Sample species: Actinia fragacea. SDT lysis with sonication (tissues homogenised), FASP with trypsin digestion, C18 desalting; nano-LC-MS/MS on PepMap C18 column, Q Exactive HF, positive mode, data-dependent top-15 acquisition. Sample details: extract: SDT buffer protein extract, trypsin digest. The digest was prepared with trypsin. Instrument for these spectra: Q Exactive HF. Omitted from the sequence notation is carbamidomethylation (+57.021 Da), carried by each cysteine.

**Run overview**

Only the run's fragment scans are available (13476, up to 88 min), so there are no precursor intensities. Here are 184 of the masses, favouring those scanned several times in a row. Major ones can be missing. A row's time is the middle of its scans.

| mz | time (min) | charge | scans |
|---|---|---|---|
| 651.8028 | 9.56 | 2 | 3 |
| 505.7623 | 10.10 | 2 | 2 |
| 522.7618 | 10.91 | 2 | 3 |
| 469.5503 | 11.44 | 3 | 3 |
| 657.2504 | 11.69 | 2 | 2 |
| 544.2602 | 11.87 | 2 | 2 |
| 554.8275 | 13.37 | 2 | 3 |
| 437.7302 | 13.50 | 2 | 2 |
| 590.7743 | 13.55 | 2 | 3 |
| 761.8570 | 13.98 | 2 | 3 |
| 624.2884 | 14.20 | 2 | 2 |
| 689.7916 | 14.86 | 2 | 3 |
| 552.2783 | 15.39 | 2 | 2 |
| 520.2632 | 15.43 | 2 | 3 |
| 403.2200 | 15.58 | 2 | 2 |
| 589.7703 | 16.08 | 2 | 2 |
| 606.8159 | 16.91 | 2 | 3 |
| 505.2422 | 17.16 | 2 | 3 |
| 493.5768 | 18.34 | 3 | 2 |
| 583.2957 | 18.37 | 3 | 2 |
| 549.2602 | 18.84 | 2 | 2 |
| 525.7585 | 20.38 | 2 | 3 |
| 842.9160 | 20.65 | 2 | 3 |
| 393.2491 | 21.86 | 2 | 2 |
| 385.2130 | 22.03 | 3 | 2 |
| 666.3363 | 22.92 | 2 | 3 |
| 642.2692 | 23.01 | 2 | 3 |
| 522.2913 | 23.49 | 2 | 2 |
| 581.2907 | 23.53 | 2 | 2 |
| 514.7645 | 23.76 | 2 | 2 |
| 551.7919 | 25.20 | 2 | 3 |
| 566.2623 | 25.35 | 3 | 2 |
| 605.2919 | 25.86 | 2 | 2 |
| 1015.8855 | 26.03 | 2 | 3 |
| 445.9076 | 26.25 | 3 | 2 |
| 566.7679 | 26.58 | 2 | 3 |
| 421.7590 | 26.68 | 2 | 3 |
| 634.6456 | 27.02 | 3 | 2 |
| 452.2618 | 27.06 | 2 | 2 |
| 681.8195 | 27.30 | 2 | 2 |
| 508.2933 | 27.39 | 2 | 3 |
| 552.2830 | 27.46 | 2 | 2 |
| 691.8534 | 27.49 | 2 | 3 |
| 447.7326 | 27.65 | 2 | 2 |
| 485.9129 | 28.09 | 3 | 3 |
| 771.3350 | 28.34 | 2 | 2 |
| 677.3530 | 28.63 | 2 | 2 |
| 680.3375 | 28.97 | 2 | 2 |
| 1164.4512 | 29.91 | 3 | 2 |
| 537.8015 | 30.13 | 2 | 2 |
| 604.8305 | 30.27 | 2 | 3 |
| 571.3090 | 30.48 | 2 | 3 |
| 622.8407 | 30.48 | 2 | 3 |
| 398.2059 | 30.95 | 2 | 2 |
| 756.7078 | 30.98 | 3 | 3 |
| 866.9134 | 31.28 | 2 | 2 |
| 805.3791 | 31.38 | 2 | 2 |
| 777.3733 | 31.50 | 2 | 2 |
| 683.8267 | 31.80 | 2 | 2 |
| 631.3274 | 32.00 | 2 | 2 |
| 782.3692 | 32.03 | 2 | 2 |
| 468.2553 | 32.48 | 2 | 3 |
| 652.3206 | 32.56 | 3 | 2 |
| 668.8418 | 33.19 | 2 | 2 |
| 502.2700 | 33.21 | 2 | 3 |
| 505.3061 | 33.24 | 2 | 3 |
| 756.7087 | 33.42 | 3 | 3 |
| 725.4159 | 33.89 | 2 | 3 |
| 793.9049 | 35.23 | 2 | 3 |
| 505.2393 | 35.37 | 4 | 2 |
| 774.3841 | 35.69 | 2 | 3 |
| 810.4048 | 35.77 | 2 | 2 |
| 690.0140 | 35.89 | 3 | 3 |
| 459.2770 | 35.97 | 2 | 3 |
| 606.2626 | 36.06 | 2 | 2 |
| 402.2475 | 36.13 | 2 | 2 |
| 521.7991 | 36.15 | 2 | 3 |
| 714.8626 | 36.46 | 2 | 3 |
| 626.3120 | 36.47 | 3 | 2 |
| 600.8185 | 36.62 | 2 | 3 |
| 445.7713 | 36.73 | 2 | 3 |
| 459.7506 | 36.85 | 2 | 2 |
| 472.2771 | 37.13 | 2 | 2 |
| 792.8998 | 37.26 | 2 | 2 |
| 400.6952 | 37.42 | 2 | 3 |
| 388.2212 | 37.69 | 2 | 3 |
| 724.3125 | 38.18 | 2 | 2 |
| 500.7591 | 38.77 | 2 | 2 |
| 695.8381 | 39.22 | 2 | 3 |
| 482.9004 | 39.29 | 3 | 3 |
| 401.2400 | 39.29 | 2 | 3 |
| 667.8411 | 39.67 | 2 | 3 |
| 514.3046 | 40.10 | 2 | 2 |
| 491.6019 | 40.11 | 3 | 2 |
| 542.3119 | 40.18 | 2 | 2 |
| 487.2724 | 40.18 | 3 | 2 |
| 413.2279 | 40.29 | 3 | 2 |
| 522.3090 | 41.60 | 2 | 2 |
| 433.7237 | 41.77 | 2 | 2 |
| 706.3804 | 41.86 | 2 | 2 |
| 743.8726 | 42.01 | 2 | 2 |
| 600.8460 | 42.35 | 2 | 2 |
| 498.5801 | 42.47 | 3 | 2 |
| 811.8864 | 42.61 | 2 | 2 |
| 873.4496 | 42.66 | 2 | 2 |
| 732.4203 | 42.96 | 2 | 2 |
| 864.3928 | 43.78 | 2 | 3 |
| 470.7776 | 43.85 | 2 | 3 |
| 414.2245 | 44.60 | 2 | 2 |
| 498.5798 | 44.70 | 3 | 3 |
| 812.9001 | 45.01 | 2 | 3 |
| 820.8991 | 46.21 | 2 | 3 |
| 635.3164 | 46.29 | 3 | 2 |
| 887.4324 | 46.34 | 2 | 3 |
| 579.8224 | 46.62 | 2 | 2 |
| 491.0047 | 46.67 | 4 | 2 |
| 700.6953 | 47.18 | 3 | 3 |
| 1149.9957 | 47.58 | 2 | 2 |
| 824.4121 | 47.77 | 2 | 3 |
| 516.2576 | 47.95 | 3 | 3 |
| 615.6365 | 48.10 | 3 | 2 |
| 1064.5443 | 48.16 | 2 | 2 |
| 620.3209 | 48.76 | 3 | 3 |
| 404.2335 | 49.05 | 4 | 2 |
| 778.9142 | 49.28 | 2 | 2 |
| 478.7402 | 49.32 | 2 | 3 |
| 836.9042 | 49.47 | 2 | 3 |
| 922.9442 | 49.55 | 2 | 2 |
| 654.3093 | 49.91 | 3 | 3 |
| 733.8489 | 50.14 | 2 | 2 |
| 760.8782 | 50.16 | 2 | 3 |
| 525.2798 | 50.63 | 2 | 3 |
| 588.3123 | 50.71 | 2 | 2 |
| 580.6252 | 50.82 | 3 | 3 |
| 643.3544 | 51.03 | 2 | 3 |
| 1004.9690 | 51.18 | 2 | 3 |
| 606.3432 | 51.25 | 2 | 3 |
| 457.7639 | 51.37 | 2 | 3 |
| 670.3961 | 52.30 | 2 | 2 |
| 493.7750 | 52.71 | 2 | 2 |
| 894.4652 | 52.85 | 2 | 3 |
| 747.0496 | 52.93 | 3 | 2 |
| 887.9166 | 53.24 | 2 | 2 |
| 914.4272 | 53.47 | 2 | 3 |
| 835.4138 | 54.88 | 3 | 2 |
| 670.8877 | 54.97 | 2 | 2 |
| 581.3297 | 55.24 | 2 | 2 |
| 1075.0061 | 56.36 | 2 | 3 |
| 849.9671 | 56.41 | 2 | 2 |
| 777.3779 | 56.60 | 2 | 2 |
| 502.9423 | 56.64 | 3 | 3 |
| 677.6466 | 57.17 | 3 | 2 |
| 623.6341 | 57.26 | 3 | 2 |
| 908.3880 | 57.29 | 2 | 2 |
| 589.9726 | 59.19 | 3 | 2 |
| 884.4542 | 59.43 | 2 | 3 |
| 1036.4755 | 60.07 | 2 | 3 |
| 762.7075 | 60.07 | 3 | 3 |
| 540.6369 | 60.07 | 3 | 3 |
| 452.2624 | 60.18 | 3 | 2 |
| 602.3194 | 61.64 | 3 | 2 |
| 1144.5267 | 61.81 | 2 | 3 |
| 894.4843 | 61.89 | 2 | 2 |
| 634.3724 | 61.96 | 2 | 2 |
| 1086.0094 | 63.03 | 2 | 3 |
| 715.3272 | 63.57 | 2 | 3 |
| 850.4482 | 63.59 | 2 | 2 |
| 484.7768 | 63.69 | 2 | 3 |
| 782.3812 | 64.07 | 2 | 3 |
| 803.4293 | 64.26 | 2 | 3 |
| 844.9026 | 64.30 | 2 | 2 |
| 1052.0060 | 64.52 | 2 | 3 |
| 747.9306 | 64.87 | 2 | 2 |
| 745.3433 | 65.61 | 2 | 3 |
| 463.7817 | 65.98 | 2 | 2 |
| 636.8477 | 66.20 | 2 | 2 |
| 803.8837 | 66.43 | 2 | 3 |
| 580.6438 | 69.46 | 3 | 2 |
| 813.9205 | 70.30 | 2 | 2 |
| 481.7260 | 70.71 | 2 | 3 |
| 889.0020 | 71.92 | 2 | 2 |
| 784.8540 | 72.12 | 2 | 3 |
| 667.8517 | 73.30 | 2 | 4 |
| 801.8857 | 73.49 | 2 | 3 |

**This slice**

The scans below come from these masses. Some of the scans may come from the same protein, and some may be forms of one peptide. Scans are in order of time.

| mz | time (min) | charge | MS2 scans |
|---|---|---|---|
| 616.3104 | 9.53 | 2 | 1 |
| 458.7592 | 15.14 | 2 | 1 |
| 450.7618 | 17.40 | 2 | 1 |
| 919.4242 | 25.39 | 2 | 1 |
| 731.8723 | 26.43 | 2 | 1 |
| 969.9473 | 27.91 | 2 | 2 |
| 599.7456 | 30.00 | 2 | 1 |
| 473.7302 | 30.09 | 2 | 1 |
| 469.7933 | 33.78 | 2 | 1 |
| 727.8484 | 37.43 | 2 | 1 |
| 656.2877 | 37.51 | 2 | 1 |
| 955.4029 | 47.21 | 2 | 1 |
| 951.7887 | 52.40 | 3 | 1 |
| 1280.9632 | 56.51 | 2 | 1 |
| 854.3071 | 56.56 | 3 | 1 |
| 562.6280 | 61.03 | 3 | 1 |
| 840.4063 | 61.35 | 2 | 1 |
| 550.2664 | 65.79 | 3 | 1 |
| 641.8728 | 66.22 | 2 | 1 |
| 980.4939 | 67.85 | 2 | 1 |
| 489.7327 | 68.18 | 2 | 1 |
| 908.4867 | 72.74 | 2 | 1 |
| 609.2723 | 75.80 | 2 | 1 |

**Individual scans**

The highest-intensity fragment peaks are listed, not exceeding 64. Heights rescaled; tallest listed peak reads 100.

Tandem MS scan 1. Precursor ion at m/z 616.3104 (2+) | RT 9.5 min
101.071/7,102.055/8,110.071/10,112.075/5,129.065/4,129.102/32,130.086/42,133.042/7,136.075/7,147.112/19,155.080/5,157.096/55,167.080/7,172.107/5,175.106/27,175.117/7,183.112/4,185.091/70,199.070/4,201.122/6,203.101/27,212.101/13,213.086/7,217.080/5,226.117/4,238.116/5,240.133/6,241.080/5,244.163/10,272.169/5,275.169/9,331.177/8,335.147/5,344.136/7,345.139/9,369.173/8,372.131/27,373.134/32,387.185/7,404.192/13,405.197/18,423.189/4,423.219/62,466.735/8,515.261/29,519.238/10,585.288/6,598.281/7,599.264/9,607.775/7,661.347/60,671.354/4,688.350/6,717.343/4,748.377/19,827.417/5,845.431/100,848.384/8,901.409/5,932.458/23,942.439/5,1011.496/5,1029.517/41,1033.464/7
Ions assigned: 101.071 -> Q immonium; 129.102 -> y1-H2O; 130.086 -> y1-NH3; 147.112 -> y1; 175.106 -> a2; 185.091 -> b2-H2O; 203.101 -> b2; 275.169 -> y2; 331.177 -> y6²⁺; 369.173 -> b4-H2O; 387.185 -> b4; 423.219 -> y8²⁺; 466.735 -> y9²⁺; 515.261 -> y10²⁺; 661.347 -> y6; 748.377 -> y7; 827.417 -> y8-H2O; 845.431 -> y8; 932.458 -> y9; 1011.496 -> y10-H2O; 1029.517 -> y10
Putative IDs:
- TTPSPSPSTTQK (99%)
Protein: Sorting nexin-17 (LOC116298806, A0A6P8I5L6, Actinia tenebrosa)

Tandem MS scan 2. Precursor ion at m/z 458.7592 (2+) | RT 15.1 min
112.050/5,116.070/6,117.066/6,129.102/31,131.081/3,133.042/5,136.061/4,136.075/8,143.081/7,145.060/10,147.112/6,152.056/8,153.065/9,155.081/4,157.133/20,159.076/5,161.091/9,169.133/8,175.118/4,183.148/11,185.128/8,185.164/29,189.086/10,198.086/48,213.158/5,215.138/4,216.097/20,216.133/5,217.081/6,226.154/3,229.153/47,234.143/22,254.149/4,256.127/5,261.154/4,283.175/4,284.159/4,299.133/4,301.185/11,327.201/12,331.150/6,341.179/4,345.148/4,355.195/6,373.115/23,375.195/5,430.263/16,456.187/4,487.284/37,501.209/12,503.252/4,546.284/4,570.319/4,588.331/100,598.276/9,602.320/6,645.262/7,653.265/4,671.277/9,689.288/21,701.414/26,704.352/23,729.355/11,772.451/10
Ions assigned: 117.066 -> a2; 129.102 -> y1-H2O; 145.060 -> b2; 147.112 -> y1; 198.086 -> b3-H2O; 216.097 -> b3; 216.133 -> y2-H2O; 234.143 -> y2; 254.149 -> int(GPV); 256.127 -> int(TGP); 284.159 -> int(PVS); 341.179 -> int(GPVS); 355.195 -> int(TGPV); 430.263 -> y4; 487.284 -> y5; 570.319 -> y6-H2O; 588.331 -> y6; 701.414 -> y7; 772.451 -> y8
Putative IDs:
- GSAITGPVSK (99%)
Protein: Large ribosomal subunit protein uL14 (LOC116295442, A0A6P8HUQ6, Actinia tenebrosa)

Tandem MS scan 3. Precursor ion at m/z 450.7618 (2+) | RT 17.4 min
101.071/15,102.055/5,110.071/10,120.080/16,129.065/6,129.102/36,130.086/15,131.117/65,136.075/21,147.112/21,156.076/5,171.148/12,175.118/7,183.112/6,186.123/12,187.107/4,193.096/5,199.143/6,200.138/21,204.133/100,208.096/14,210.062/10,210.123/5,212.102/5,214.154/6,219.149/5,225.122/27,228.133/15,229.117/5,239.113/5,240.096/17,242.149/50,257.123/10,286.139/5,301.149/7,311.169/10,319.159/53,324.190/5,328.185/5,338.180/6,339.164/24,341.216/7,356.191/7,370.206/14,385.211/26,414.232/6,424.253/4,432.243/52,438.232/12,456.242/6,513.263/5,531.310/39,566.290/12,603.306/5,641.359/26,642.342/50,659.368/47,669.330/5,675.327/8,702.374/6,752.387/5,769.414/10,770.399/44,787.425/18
Ions assigned: 101.071 -> Q immonium; 129.102 -> y1-H2O; 130.086 -> y1-NH3; 147.112 -> y1; 186.123 -> y2-H2O; 187.107 -> y2-NH3; 200.138 -> int(QV-CO); 204.133 -> y2; 214.154 -> a2; 225.122 -> b2-NH3; 228.133 -> int(QV); 229.117 -> int(LD); 242.149 -> b2; 257.123 -> int(QQ); 286.139 -> int(LDG); 301.149 -> y3-H2O; 319.159 -> y3; 328.185 -> int(VLD); 341.216 -> int(QVL); 356.191 -> int(QQV); 370.206 -> b3; 385.211 -> y7-H2O²⁺; 414.232 -> y4-H2O; 432.243 -> y4; 456.242 -> int(QVLD); 531.310 -> y5; 641.359 -> y6-H2O; 642.342 -> y6-NH3; 659.368 -> y6; 769.414 -> y7-H2O; 770.399 -> y7-NH3; 787.425 -> y7
Putative IDs:
- IQQVLDGK (99%)
Protein: SH3 domain-binding glutamic acid-rich-like protein (LOC116303176, A0A6P8INB4, Actinia tenebrosa)

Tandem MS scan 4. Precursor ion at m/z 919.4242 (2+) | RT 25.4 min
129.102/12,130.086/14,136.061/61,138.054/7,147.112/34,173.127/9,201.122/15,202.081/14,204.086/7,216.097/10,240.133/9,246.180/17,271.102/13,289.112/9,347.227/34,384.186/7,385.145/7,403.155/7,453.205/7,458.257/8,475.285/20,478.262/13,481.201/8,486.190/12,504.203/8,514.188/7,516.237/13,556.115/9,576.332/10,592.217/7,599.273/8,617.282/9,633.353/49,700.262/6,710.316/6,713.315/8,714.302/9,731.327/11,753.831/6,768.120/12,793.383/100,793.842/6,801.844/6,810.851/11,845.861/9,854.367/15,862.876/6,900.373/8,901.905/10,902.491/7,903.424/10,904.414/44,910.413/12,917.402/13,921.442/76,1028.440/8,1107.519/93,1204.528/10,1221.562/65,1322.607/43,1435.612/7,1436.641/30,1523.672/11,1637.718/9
Ions assigned: 129.102 -> y1-H2O; 130.086 -> y1-NH3; 147.112 -> y1; 173.127 -> a2; 201.122 -> b2; 202.081 -> int(SN); 216.097 -> int(NT); 240.133 -> b3-H2O; 246.180 -> y2; 289.112 -> int(SGGS); 347.227 -> y3; 384.186 -> b5-H2O; 458.257 -> y4-NH3; 475.285 -> y4; 516.237 -> b6; 576.332 -> y5; 599.273 -> b7-H2O; 617.282 -> b7; 633.353 -> y6; 710.316 -> y12-NH3²⁺; 713.315 -> b8-H2O; 714.302 -> b8-NH3; 731.327 -> b8; 753.831 -> y13-NH3²⁺; 793.383 -> y7; 810.851 -> y15-NH3²⁺; 854.367 -> y16-NH3²⁺; 862.876 -> y16²⁺; 900.373 -> b9-NH3; 903.424 -> y8-H2O; 904.414 -> y8-NH3; 910.413 -> p-H2O²⁺; 917.402 -> b9; 921.442 -> y8; 1028.440 -> b10-NH3; 1107.519 -> y9; 1204.528 -> y10-NH3; 1221.562 -> y10; 1322.607 -> y11; 1436.641 -> y12; 1523.672 -> y13; 1637.718 -> y15
Putative IDs:
- ISGGSNTNWQCGTQTVK (99%)
Protein: Uncharacterized protein LOC116293198 (LOC116293198, A0A6P8HV39, Actinia tenebrosa)

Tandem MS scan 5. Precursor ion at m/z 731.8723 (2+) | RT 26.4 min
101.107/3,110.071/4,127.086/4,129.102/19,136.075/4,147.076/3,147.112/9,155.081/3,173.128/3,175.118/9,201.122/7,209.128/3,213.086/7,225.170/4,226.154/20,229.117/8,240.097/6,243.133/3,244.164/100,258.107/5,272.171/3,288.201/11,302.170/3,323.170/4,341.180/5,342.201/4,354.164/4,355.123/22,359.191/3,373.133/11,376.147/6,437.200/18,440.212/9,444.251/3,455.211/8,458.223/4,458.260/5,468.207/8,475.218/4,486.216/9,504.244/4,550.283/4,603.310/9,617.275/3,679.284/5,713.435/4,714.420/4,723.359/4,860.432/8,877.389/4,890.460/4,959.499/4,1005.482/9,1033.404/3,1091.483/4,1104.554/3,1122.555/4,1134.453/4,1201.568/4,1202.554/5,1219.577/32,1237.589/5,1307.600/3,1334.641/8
Ions assigned: 101.107 -> a1; 129.102 -> y1-H2O; 136.075 -> Y immonium; 147.112 -> y1; 173.128 -> int(TV-CO); 201.122 -> int(TV); 209.128 -> b2-NH3; 213.086 -> int(PD); 226.154 -> b2; 244.164 -> y2; 323.170 -> b3-H2O; 341.180 -> b3; 359.191 -> y3; 376.147 -> int(PDY); 458.260 -> y4; 475.218 -> int(PDYV); 504.244 -> b4; 603.310 -> b5; 723.359 -> p-NH3²⁺; 860.432 -> y8; 890.460 -> b8; 959.499 -> y9; 1005.482 -> b9; 1104.554 -> b10; 1122.555 -> y10; 1201.568 -> b11-H2O; 1202.554 -> b11-NH3; 1219.577 -> b11; 1237.589 -> y11; 1334.641 -> y12
Putative IDs:
- KPDYVSTVDVDPK (99%)
Protein: Methanethiol oxidase (LOC116301526, A0A6P8IIG1, Actinia tenebrosa)

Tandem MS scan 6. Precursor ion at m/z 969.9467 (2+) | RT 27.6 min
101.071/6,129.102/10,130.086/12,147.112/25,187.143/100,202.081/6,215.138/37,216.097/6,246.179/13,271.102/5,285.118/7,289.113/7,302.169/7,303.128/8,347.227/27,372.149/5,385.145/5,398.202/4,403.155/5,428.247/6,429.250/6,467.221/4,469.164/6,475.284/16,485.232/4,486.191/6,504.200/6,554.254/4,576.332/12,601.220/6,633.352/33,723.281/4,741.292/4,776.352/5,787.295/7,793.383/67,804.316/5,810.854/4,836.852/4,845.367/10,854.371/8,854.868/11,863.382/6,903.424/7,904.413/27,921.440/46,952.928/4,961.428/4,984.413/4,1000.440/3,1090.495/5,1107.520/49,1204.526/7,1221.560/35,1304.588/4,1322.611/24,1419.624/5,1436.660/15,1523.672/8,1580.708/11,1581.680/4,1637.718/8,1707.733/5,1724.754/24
Against scan 4, this peptide measures about 101.04 Da heavier. The peaks in common include that scan's y7, y8, y9, y10, y11, y12, y13 and y15. Moved by the same mass: scan 4's b2 to 302.169 (b3 here).
Ions assigned: 101.071 -> Q immonium; 129.102 -> y1-H2O; 130.086 -> y1-NH3; 147.112 -> y1; 187.143 -> a2; 202.081 -> int(SN); 215.138 -> b2; 216.097 -> int(NT); 246.179 -> y2; 285.118 -> int(SNT-H2O); 289.113 -> int(SGGS); 302.169 -> b3; 303.128 -> int(SNT); 347.227 -> y3; 398.202 -> b5-H2O; 475.284 -> y4; 485.232 -> b6-H2O; 576.332 -> y5; 633.352 -> y6; 776.352 -> y7-NH3; 793.383 -> y7; 810.854 -> y15-NH3²⁺; 854.371 -> y16-NH3²⁺; 854.868 -> y16-NH3²⁺+i; 903.424 -> y8-H2O; 904.413 -> y8-NH3; 921.440 -> y8; 961.428 -> p-NH3²⁺; 1000.440 -> b10-H2O; 1090.495 -> y9-NH3; 1107.520 -> y9; 1204.526 -> y10-NH3; 1221.560 -> y10; 1304.588 -> y11-H2O; 1322.611 -> y11; 1419.624 -> y12-NH3; 1436.660 -> y12; 1523.672 -> y13; 1580.708 -> y14; 1637.718 -> y15; 1707.733 -> y16-NH3; 1724.754 -> y16
Putative IDs:
- TISGGSNTNWQCGTQTVK (90%)
Protein: Uncharacterized protein LOC116293198 (LOC116293198, A0A6P8HV39, Actinia tenebrosa)

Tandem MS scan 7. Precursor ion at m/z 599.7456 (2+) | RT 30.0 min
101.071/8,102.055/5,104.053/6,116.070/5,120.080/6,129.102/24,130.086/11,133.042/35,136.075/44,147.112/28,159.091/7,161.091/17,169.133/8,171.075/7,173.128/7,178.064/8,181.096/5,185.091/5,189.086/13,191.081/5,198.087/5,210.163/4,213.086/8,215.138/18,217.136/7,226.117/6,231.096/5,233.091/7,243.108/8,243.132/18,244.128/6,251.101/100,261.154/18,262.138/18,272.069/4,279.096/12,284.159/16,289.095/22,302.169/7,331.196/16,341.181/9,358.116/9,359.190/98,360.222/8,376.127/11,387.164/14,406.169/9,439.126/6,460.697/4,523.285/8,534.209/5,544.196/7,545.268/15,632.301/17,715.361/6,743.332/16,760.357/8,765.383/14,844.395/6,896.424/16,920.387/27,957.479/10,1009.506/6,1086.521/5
Ions assigned: 101.071 -> Q immonium; 129.102 -> y1-H2O; 130.086 -> y1-NH3; 133.042 -> C(cam) immonium; 136.075 -> Y immonium; 147.112 -> y1; 159.091 -> W immonium; 185.091 -> int(PD-CO); 213.086 -> int(PD); 244.128 -> y2-H2O; 251.101 -> a2; 262.138 -> y2; 279.096 -> b2; 289.095 -> int(CQ); 341.181 -> y3-H2O; 358.116 -> int(CQS-H2O); 359.190 -> y3; 376.127 -> int(CQS); 439.126 -> b3; 460.697 -> y7²⁺; 545.268 -> y4; 632.301 -> y5; 743.332 -> y6-NH3; 760.357 -> y6; 920.387 -> y7
Putative IDs:
- DYCQSWPDK (99%)
Protein: Uncharacterized protein LOC116293198 (LOC116293198, A0A6P8HV39, Actinia tenebrosa)

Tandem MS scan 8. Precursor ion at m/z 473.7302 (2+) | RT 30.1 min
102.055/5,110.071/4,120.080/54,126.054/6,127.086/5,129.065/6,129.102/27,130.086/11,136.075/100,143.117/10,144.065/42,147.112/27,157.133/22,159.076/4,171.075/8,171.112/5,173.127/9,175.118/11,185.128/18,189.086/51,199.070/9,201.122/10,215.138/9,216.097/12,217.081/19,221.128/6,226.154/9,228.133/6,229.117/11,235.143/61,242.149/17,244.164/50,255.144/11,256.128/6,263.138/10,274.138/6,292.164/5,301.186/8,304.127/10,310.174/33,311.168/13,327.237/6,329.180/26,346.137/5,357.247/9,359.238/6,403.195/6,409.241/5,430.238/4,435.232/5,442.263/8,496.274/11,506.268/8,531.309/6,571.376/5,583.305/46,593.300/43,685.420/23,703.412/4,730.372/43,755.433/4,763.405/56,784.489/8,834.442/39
Ions assigned: 120.080 -> F immonium; 129.102 -> y1-H2O; 130.086 -> y1-NH3; 136.075 -> Y immonium; 147.112 -> y1; 189.086 -> a2; 199.070 -> b2-H2O; 217.081 -> b2; 256.128 -> int(SSV-H2O); 274.138 -> int(SSV); 292.164 -> y2-H2O; 310.174 -> y2; 346.137 -> b3-H2O; 409.241 -> y3; 496.274 -> y4; 583.305 -> y5; 730.372 -> y6
Putative IDs:
- DTFSSVYK (99%)
Protein: 40S ribosomal protein S7 (LOC116296372, A0A6P8HXZ5, Actinia tenebrosa)

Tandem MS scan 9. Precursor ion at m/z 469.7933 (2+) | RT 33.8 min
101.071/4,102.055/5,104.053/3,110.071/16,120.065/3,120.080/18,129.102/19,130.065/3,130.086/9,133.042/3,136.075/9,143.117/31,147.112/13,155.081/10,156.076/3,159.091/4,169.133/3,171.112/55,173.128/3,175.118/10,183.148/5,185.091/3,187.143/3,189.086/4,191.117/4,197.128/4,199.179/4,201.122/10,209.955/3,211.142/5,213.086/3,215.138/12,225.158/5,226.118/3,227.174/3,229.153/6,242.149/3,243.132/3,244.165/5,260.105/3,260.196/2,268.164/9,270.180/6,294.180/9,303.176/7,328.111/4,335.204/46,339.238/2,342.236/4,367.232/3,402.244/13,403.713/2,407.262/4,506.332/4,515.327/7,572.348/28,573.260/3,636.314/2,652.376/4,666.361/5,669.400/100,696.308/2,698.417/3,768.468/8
Ions assigned: 143.117 -> a2; 155.081 -> int(PG); 169.133 -> int(VP-CO); 171.112 -> b2; 175.118 -> y1; 197.128 -> int(VP); 268.164 -> int(PGI); 270.180 -> b3; 303.176 -> y3; 335.204 -> y7²⁺; 339.238 -> a4; 367.232 -> b4; 402.244 -> y4; 515.327 -> y5; 572.348 -> y6; 652.376 -> y7-NH3; 669.400 -> y7; 768.468 -> y8
Putative IDs:
- AVVPGIVGAR (99%)
Protein: Sulfite oxidase (LOC116291921, A0A6P8HGP3, Actinia tenebrosa)

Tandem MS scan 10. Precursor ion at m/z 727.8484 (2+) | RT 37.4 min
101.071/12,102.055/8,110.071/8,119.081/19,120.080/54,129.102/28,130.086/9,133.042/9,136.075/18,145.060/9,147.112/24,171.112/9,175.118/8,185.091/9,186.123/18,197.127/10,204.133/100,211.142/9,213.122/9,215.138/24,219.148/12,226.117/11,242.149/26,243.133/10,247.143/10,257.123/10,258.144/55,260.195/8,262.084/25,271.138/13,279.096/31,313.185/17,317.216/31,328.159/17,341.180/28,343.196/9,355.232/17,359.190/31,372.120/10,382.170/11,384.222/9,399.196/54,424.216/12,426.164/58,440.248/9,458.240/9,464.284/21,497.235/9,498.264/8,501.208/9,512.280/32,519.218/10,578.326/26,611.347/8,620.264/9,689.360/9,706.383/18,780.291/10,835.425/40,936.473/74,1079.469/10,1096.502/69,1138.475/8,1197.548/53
Ions assigned: 101.071 -> Q immonium; 102.055 -> E immonium; 120.080 -> F immonium; 129.102 -> y1-H2O; 130.086 -> y1-NH3; 133.042 -> C(cam) immonium; 145.060 -> b2; 147.112 -> y1; 171.112 -> int(GL); 186.123 -> y2-H2O; 197.127 -> int(LT-H2O); 204.133 -> y2; 215.138 -> int(LT); 258.144 -> b3; 262.084 -> int(TC); 317.216 -> y3; 341.180 -> b4-H2O; 359.190 -> b4; 464.284 -> y4; 501.208 -> b5-H2O; 519.218 -> b5; 578.326 -> y5; 620.264 -> b6; 689.360 -> y6-NH3; 706.383 -> y6; 835.425 -> y7; 936.473 -> y8; 1079.469 -> y9-NH3; 1096.502 -> y9; 1138.475 -> b10; 1197.548 -> y10
Putative IDs:
- SGLTCTEQNFIGK (99%)
Protein: S-formylglutathione hydrolase (LOC116303122, A0A6P8IPS6, Actinia tenebrosa)

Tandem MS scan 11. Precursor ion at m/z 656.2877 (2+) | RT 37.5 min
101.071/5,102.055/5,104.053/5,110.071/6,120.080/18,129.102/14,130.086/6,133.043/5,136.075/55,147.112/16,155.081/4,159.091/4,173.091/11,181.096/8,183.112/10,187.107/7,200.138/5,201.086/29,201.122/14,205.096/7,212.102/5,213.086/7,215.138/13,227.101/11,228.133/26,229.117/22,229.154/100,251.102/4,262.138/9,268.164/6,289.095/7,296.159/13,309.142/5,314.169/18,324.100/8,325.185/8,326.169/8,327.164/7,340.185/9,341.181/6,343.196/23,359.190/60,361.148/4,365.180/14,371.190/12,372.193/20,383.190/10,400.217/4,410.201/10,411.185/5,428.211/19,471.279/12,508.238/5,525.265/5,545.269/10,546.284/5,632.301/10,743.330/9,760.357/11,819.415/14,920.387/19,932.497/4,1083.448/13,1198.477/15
Against scan 7, the neutral mass is about 113.08 Da heavier. Shared peaks include that scan's y1, y2, y3, y4, y5, y6 and y7.
Ions assigned: 101.071 -> Q immonium; 129.102 -> y1-H2O; 130.086 -> y1-NH3; 133.043 -> C(cam) immonium; 136.075 -> Y immonium; 147.112 -> y1; 159.091 -> W immonium; 201.122 -> a2; 229.117 -> b2; 262.138 -> y2; 341.181 -> y3-H2O; 359.190 -> y3; 545.269 -> y4; 632.301 -> y5; 743.330 -> y6-NH3; 760.357 -> y6; 920.387 -> y7; 1083.448 -> y8; 1198.477 -> y9
Putative IDs:
- LDYCQSWPDK (99%)
Protein: Uncharacterized protein LOC116293198 (LOC116293198, A0A6P8HV39, Actinia tenebrosa)

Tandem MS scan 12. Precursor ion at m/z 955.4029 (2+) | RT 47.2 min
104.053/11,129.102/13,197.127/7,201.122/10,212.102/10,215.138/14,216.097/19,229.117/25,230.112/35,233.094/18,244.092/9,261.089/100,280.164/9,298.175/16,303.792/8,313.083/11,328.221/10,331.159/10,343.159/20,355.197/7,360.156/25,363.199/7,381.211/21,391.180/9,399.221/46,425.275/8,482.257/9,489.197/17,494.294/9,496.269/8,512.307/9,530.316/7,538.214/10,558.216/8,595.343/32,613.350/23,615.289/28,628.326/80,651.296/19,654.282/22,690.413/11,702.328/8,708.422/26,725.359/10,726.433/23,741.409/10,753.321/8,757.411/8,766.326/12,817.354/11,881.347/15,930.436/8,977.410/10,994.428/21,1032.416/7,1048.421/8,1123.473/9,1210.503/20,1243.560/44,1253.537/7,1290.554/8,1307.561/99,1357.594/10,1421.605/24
Ions assigned: 104.053 -> M immonium; 129.102 -> y1-H2O; 233.094 -> a2; 261.089 -> b2; 343.159 -> int(VEN); 360.156 -> b3; 391.180 -> y3; 489.197 -> b4; 538.214 -> y4; 651.296 -> y5; 654.282 -> y11²⁺; 702.328 -> y6-CH4SO; 766.326 -> y6; 817.354 -> y7-CH4SO; 881.347 -> y7; 930.436 -> y8-CH4SO; 977.410 -> y8-NH3; 994.428 -> y8; 1123.473 -> y9; 1210.503 -> y10; 1243.560 -> y11-CH4SO; 1307.561 -> y11; 1357.594 -> y12-CH4SO; 1421.605 -> y12
Putative IDs:
- MEVENPSELDDLM(ox)DEK (99%)
Protein: Glycine cleavage system H protein (LOC116300604, A0A6P8IEL1, Actinia tenebrosa)

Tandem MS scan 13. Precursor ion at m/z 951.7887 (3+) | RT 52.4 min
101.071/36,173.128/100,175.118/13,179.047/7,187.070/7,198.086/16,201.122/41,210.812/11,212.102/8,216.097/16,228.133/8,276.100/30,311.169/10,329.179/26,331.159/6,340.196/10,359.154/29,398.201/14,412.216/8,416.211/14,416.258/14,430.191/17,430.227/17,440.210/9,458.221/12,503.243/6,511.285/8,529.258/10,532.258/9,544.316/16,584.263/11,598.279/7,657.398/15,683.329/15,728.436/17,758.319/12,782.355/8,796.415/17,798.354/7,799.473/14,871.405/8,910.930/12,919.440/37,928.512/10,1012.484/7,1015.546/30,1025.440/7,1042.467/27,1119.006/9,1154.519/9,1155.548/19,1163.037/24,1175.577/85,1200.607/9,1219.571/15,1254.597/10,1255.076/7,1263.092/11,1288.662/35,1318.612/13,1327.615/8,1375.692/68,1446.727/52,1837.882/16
Ions assigned: 101.071 -> Q immonium; 173.128 -> a2; 187.070 -> y2-NH3; 201.122 -> b2; 311.169 -> b3-H2O; 329.179 -> b3; 340.196 -> int(PNK); 398.201 -> b4-H2O; 416.211 -> b4; 511.285 -> b5-H2O; 584.263 -> int(PNKED); 683.329 -> int(PNKEDV); 758.319 -> y7; 871.405 -> y8; 910.930 -> y17-NH3²⁺; 919.440 -> y17²⁺; 1012.484 -> y19²⁺; 1025.440 -> y10-NH3; 1042.467 -> y10; 1154.519 -> y22-NH3²⁺; 1155.548 -> y11; 1163.037 -> y22²⁺; 1219.571 -> y23²⁺; 1263.092 -> y24²⁺; 1318.612 -> y25-NH3²⁺; 1837.882 -> y17
Putative IDs:
- TVQSLGEDSVPNKEDVIGNLHSCIGNA (90%)
Protein: Outer dynein arm-docking complex subunit 4 (LOC116293695, A0A6P8HWR0, Actinia tenebrosa)

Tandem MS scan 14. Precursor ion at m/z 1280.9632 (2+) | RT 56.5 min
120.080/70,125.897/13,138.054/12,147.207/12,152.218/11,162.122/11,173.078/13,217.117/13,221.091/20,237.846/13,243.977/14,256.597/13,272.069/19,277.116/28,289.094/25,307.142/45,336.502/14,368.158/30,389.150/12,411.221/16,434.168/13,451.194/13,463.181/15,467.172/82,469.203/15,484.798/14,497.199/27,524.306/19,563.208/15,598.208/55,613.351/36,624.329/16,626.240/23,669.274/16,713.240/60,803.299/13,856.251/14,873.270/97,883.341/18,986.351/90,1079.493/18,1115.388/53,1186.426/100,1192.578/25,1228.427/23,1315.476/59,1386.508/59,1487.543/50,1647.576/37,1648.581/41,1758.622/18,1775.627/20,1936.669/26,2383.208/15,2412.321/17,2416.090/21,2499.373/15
Ions assigned: 120.080 -> F immonium; 221.091 -> b2; 277.116 -> int(FE); 289.094 -> int(CQ); 307.142 -> y2; 368.158 -> b3; 463.181 -> int(GFEE); 467.172 -> y3; 469.203 -> a4; 497.199 -> b4; 598.208 -> y4; 626.240 -> b5; 713.240 -> y5; 856.251 -> y6-NH3; 873.270 -> y6; 986.351 -> y7; 1115.388 -> y8; 1186.426 -> y9; 1228.427 -> b10-H2O; 1315.476 -> y10; 1386.508 -> y11; 1487.543 -> y12; 1647.576 -> y13; 1648.581 -> y13+i; 1758.622 -> y14-NH3; 1775.627 -> y14
Putative IDs:
- YGFEECQCTAEAELCDMCCK (99%)
Protein: ADAM10 endopeptidase (LOC116291980, A0A6P8HQW9, Actinia tenebrosa)

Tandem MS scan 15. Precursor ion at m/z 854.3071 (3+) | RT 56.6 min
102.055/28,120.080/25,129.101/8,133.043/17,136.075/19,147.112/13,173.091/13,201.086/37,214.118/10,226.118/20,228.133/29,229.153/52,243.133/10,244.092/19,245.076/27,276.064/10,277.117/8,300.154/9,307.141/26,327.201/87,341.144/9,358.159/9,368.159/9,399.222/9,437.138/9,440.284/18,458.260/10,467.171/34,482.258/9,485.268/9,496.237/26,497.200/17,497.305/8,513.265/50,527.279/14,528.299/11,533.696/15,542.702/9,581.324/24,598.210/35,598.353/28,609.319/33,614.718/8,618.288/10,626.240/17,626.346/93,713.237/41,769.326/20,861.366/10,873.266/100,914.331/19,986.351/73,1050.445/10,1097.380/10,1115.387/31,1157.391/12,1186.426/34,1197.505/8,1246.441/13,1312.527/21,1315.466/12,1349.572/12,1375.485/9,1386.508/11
The same neutral mass as scan 14, in a different charge state and at about the same time. Recurring here: that scan's y4, y5, y6, y7, y8, y9, y10 and y11.
Ions assigned: 102.055 -> E immonium; 120.080 -> F immonium; 129.101 -> y1-H2O; 133.043 -> C(cam) immonium; 136.075 -> Y immonium; 147.112 -> y1; 307.141 -> y2; 368.159 -> b3; 437.138 -> y6²⁺; 467.171 -> y3; 497.200 -> b4; 598.210 -> y4; 626.240 -> b5; 713.237 -> y5; 873.266 -> y6; 914.331 -> b7; 986.351 -> y7; 1097.380 -> y17²⁺; 1115.387 -> y8; 1157.391 -> b9-H2O; 1186.426 -> y9; 1246.441 -> b10; 1315.466 -> y10; 1375.485 -> b11; 1386.508 -> y11
Putative IDs:
- YGFEECQCTAEAELCDMCCK (90%)
Protein: ADAM10 endopeptidase (LOC116291980, A0A6P8HQW9, Actinia tenebrosa)

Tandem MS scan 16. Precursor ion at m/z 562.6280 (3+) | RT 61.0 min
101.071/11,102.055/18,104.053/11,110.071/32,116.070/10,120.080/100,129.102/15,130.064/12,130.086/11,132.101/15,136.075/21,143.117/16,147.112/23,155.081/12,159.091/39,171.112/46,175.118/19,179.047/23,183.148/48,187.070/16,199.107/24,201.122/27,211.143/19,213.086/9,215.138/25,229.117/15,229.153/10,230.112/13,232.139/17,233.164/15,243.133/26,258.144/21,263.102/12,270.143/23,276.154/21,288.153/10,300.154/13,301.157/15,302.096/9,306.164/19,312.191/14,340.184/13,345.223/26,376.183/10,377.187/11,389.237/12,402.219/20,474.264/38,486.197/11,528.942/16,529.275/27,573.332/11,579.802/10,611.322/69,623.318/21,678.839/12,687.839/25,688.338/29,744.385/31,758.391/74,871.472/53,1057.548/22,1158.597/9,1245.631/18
Ions assigned: 102.055 -> E immonium; 110.071 -> H immonium; 120.080 -> F immonium; 159.091 -> W immonium; 171.112 -> a2; 175.118 -> y1; 183.148 -> int(PL-CO); 199.107 -> b2; 211.143 -> int(PL); 215.138 -> int(LE-CO); 232.139 -> y2; 243.133 -> int(LE); 300.154 -> int(EIG); 306.164 -> y5²⁺; 312.191 -> b3; 340.184 -> int(PLE); 345.223 -> y3; 474.264 -> y4; 528.942 -> y13³⁺; 529.275 -> y8²⁺; 579.802 -> y9²⁺; 611.322 -> y5; 623.318 -> y10²⁺; 678.839 -> y11-H2O²⁺; 687.839 -> y11²⁺; 688.338 -> y11²⁺+i; 744.385 -> y12²⁺; 758.391 -> y6; 871.472 -> y7; 1057.548 -> y8; 1158.597 -> y9; 1245.631 -> y10
Putative IDs:
- TPLESTWLFHEIGR (99%)
Protein: Outer dynein arm-docking complex subunit 4 (LOC116293695, A0A6P8HWR0, Actinia tenebrosa)

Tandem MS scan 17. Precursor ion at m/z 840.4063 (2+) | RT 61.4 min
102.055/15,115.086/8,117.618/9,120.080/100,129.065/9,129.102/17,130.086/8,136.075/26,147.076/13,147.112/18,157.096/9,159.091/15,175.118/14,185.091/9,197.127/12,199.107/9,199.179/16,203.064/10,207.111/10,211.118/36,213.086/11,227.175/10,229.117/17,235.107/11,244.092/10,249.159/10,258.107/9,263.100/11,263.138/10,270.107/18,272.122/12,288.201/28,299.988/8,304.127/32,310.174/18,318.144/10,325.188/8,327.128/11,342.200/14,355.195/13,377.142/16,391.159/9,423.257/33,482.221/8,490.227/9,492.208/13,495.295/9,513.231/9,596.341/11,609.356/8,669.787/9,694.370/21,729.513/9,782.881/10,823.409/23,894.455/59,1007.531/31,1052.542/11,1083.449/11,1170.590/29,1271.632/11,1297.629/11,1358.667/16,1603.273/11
Ions assigned: 102.055 -> E immonium; 120.080 -> F immonium; 129.102 -> y1-H2O; 130.086 -> y1-NH3; 136.075 -> Y immonium; 147.076 -> a2; 147.112 -> y1; 207.111 -> int(SF-CO); 235.107 -> int(SF); 258.107 -> int(AEG); 272.122 -> int(GDV); 304.127 -> b3-H2O; 310.174 -> y2; 391.159 -> b4-H2O; 423.257 -> y3; 492.208 -> b5-H2O; 694.370 -> y6; 823.409 -> y7; 894.455 -> y8; 1007.531 -> y9; 1170.590 -> y10; 1271.632 -> y11; 1358.667 -> y12
Putative IDs:
- SSFSTYLAEGDVLYK (90%)
Protein: Outer dynein arm-docking complex subunit 4 (LOC116293695, A0A6P8HWR0, Actinia tenebrosa)

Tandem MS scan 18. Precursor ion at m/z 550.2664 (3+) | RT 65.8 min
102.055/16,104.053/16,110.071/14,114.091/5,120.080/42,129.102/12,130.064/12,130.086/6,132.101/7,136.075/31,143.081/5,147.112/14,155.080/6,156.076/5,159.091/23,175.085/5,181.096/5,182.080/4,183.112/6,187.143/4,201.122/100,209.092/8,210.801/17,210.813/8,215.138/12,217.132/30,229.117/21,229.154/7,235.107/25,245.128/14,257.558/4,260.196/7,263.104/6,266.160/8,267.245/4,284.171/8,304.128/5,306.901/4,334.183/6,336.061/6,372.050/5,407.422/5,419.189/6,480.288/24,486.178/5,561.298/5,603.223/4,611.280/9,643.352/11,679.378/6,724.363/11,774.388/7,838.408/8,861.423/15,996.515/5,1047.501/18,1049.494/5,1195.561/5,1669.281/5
Ions assigned: 102.055 -> E immonium; 104.053 -> M immonium; 110.071 -> H immonium; 120.080 -> F immonium; 129.102 -> y1-H2O; 130.086 -> y1-NH3; 136.075 -> Y immonium; 147.112 -> y1; 159.091 -> W immonium; 201.122 -> a2; 217.132 -> int(PF-CO); 229.117 -> b2; 245.128 -> int(PF); 266.160 -> y2-H2O; 284.171 -> y2; 334.183 -> int(PVH); 480.288 -> y4; 643.352 -> y5; 774.388 -> y6; 861.423 -> y7; 1047.501 -> y8
Putative IDs:
- DLEPFWSMYPVHK (99%)
Protein: Sulfite oxidase (LOC116291921, A0A6P8HGP3, Actinia tenebrosa)

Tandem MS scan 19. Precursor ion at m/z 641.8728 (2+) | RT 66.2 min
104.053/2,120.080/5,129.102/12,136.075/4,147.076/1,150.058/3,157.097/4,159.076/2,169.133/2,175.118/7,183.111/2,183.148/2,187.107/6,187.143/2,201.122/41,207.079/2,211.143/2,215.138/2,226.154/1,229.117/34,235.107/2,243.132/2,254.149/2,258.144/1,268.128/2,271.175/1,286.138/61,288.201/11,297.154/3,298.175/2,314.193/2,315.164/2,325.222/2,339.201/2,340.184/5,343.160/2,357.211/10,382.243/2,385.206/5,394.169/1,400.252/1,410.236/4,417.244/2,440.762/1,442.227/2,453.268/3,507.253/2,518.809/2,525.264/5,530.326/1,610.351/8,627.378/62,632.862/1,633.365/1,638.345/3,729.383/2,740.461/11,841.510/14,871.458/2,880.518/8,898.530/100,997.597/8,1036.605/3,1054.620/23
Ions assigned: 129.102 -> int(GV-CO); 157.097 -> int(GV); 159.076 -> int(GT); 175.118 -> y1; 183.148 -> int(IP-CO); 187.143 -> int(TI-CO); 201.122 -> a2; 211.143 -> int(IP); 215.138 -> int(TI); 229.117 -> b2; 243.132 -> int(LE); 258.144 -> a3; 268.128 -> b3-H2O; 271.175 -> y2-NH3; 286.138 -> b3; 288.201 -> y2; 315.164 -> int(GVGT); 340.184 -> int(PLE); 357.211 -> a4; 385.206 -> b4; 417.244 -> y3; 440.762 -> y8-H2O²⁺; 442.227 -> b5; 453.268 -> int(IPLE); 518.809 -> y10-H2O²⁺; 525.264 -> b6-H2O; 530.326 -> y4; 610.351 -> y5-NH3; 627.378 -> y5; 632.862 -> p-H2O²⁺; 633.365 -> p-H2O²⁺+i; 638.345 -> b7-H2O; 740.461 -> y6; 841.510 -> y7; 880.518 -> y8-H2O; 898.530 -> y8; 997.597 -> y9; 1036.605 -> y10-H2O; 1054.620 -> y10
Putative IDs:
- DLGVGTIPLEIR (99%)
Protein: Methanethiol oxidase (LOC116301526, A0A6P8IIG1, Actinia tenebrosa)

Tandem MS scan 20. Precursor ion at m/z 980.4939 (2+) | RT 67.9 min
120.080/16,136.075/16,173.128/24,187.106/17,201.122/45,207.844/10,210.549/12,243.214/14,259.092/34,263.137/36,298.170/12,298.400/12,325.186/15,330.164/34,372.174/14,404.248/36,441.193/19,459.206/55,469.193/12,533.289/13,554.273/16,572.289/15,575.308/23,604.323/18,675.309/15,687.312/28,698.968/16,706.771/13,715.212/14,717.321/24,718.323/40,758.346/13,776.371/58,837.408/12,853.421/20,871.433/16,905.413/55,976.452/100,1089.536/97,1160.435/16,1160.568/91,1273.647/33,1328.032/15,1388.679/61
Ions assigned: 173.128 -> a2; 201.122 -> b2; 259.092 -> int(EE); 330.164 -> b3; 372.174 -> int(LEE); 404.248 -> y4; 441.193 -> b4-H2O; 459.206 -> b4; 533.289 -> y5; 554.273 -> b5-H2O; 572.289 -> b5; 604.323 -> y6; 687.312 -> b6; 776.371 -> y8; 853.421 -> b8-H2O; 871.433 -> b8; 905.413 -> y9; 976.452 -> y10; 1089.536 -> y11; 1160.568 -> y12; 1273.647 -> y13; 1388.679 -> y14
Putative IDs:
- SLEEIDLALAEGDAEGSLK (99%)
Protein: Outer dynein arm-docking complex subunit 4 (LOC116293695, A0A6P8HWR0, Actinia tenebrosa)

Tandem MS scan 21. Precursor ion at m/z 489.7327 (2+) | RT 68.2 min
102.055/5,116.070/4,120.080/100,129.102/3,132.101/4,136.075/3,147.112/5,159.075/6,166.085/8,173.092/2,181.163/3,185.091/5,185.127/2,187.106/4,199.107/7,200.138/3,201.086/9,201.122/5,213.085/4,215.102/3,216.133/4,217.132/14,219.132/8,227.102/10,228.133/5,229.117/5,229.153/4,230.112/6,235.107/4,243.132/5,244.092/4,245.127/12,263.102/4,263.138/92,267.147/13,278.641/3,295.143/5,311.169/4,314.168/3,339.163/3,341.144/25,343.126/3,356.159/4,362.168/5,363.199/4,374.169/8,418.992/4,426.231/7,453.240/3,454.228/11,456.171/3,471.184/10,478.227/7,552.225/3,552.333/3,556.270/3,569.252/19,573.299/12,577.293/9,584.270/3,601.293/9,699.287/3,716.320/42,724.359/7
Ions assigned: -
Putative IDs: unassigned

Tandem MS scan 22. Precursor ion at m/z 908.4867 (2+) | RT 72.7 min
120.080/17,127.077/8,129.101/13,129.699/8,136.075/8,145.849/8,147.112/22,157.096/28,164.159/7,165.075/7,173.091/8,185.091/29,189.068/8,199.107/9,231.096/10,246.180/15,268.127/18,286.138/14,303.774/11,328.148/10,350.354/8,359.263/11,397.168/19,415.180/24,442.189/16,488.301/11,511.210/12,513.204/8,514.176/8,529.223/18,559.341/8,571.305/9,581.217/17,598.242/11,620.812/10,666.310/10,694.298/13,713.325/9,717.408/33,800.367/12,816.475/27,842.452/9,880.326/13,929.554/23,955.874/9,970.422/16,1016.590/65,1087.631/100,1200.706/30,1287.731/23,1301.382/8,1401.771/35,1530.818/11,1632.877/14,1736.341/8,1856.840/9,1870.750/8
Ions assigned: 129.101 -> y1-H2O; 147.112 -> y1; 157.096 -> a2; 185.091 -> b2; 199.107 -> int(PT); 231.096 -> int(TE); 246.180 -> y2; 268.127 -> b3-H2O; 286.138 -> b3; 328.148 -> int(PTE); 359.263 -> y3; 397.168 -> b4-H2O; 415.180 -> b4; 442.189 -> int(PTEN); 488.301 -> y4; 511.210 -> b5-H2O; 529.223 -> b5; 559.341 -> y5; 598.242 -> b6-H2O; 717.408 -> y7; 800.367 -> b8; 816.475 -> y8; 929.554 -> y9; 1016.590 -> y10; 1087.631 -> y11; 1200.706 -> y12; 1287.731 -> y13; 1401.771 -> y14; 1530.818 -> y15
Putative IDs:
- SPTENSIASLVSAAELVK (99%)
Protein: Mucin-5AC-like (LOC116307617, A0A6P8J1I3, Actinia tenebrosa)

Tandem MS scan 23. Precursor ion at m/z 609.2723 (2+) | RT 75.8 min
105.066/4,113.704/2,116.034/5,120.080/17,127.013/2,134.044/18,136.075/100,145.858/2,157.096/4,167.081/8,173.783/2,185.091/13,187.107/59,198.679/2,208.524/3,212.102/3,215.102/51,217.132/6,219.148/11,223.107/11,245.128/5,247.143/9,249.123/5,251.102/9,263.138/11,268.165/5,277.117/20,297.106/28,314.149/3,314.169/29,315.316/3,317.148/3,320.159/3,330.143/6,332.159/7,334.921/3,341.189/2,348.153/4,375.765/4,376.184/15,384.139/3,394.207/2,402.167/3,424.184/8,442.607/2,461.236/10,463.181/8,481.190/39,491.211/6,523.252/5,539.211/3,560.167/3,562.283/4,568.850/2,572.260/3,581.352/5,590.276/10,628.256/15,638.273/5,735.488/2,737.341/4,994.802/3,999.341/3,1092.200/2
Ions assigned: 116.034 -> y1-H2O; 120.080 -> F immonium; 134.044 -> y1; 136.075 -> Y immonium; 157.096 -> int(PS-CO); 167.081 -> int(PS-H2O); 185.091 -> int(PS); 187.107 -> a2; 215.102 -> b2; 217.132 -> int(FP-CO); 219.148 -> int(VF-CO); 223.107 -> int(SY-CO); 245.128 -> int(FP); 247.143 -> int(VF); 249.123 -> int(FE-CO); 251.102 -> int(SY); 277.117 -> int(FE); 297.106 -> y2; 314.149 -> int(FPS-H2O); 314.169 -> b3; 330.143 -> int(PSY-H2O); 332.159 -> int(FPS); 348.153 -> int(PSY); 376.184 -> int(VFE); 384.139 -> y3; 424.184 -> int(FEF); 461.236 -> b4; 463.181 -> y4-H2O; 481.190 -> y4; 523.252 -> int(VFEF); 562.283 -> a5; 590.276 -> b5; 628.256 -> y5; 737.341 -> b6
Putative IDs:
- DVVFEFPSYD (99%)
Protein: 40S ribosomal protein S7 (LOC116296372, A0A6P8HXZ5, Actinia tenebrosa)

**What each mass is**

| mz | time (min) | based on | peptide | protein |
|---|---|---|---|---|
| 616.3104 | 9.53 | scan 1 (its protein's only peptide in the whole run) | TTPSPSPSTTQK | Sorting nexin-17 (A0A6P8I5L6) (rests on one peptide) |
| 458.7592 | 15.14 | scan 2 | GSAITGPVSK | Large ribosomal subunit protein uL14 (A0A6P8HUQ6) |
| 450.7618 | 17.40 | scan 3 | IQQVLDGK | SH3 domain-binding glutamic acid-rich-like protein (A0A6P8INB4) |
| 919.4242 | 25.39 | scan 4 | ISGGSNTNWQCGTQTVK | Uncharacterized protein LOC116293198 (A0A6P8HV39) |
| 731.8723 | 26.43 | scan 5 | KPDYVSTVDVDPK | Methanethiol oxidase (A0A6P8IIG1) |
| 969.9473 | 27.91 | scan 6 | TISGGSNTNWQCGTQTVK | Uncharacterized protein LOC116293198 (A0A6P8HV39) |
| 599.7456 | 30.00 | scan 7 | DYCQSWPDK | Uncharacterized protein LOC116293198 (A0A6P8HV39) |
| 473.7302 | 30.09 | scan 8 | DTFSSVYK | 40S ribosomal protein S7 (A0A6P8HXZ5) |
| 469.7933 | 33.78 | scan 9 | AVVPGIVGAR | Sulfite oxidase (A0A6P8HGP3) |
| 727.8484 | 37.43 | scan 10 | SGLTCTEQNFIGK | S-formylglutathione hydrolase (A0A6P8IPS6) |
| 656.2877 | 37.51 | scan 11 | LDYCQSWPDK | Uncharacterized protein LOC116293198 (A0A6P8HV39) |
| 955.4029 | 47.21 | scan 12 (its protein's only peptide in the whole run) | MEVENPSELDDLM(ox)DEK | Glycine cleavage system H protein (A0A6P8IEL1) (rests on one peptide) |
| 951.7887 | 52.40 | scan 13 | TVQSLGEDSVPNKEDVIGNLHSCIGNA | Outer dynein arm-docking complex subunit 4 (A0A6P8HWR0) |
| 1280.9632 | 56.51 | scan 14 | YGFEECQCTAEAELCDMCCK | ADAM10 endopeptidase (A0A6P8HQW9) |
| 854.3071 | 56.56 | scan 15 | YGFEECQCTAEAELCDMCCK | ADAM10 endopeptidase (A0A6P8HQW9) |
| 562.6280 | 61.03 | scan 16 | TPLESTWLFHEIGR | Outer dynein arm-docking complex subunit 4 (A0A6P8HWR0) |
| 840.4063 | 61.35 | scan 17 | SSFSTYLAEGDVLYK | Outer dynein arm-docking complex subunit 4 (A0A6P8HWR0) |
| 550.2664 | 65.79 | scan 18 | DLEPFWSMYPVHK | Sulfite oxidase (A0A6P8HGP3) |
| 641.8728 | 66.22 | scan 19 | DLGVGTIPLEIR | Methanethiol oxidase (A0A6P8IIG1) |
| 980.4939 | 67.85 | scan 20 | SLEEIDLALAEGDAEGSLK | Outer dynein arm-docking complex subunit 4 (A0A6P8HWR0) |
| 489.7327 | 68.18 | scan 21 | unlabelled | - |
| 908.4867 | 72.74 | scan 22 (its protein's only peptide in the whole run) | SPTENSIASLVSAAELVK | Mucin-5AC-like (A0A6P8J1I3) (rests on one peptide) |
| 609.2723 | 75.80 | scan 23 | DVVFEFPSYD | 40S ribosomal protein S7 (A0A6P8HXZ5) |

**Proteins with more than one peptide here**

- Scans 4, 6, 7 and 11: 4 peptides of Uncharacterized protein LOC116293198 (LOC116293198, A0A6P8HV39, Actinia tenebrosa). These scans cover residues 50-59 and 167-184 of its 214 residues.
- Scans 5 and 19: 2 peptides of Methanethiol oxidase (LOC116301526, A0A6P8IIG1, Actinia tenebrosa). These scans cover residues 48-60 and 251-262 of its 480 residues.
- Scans 8 and 23: 2 peptides of 40S ribosomal protein S7 (LOC116296372, A0A6P8HXZ5, Actinia tenebrosa). These scans cover residues 169-176 and 182-191 of its 191 residues.
- Scans 9 and 18: 2 peptides of Sulfite oxidase (LOC116291921, A0A6P8HGP3, Actinia tenebrosa). These scans cover residues 138-150 and 376-385 of its 557 residues.
- Scans 13, 16, 17 and 20: 4 peptides of Outer dynein arm-docking complex subunit 4 (LOC116293695, A0A6P8HWR0, Actinia tenebrosa). These scans cover residues 22-36, 289-307, 315-341 and 404-417 of its 571 residues.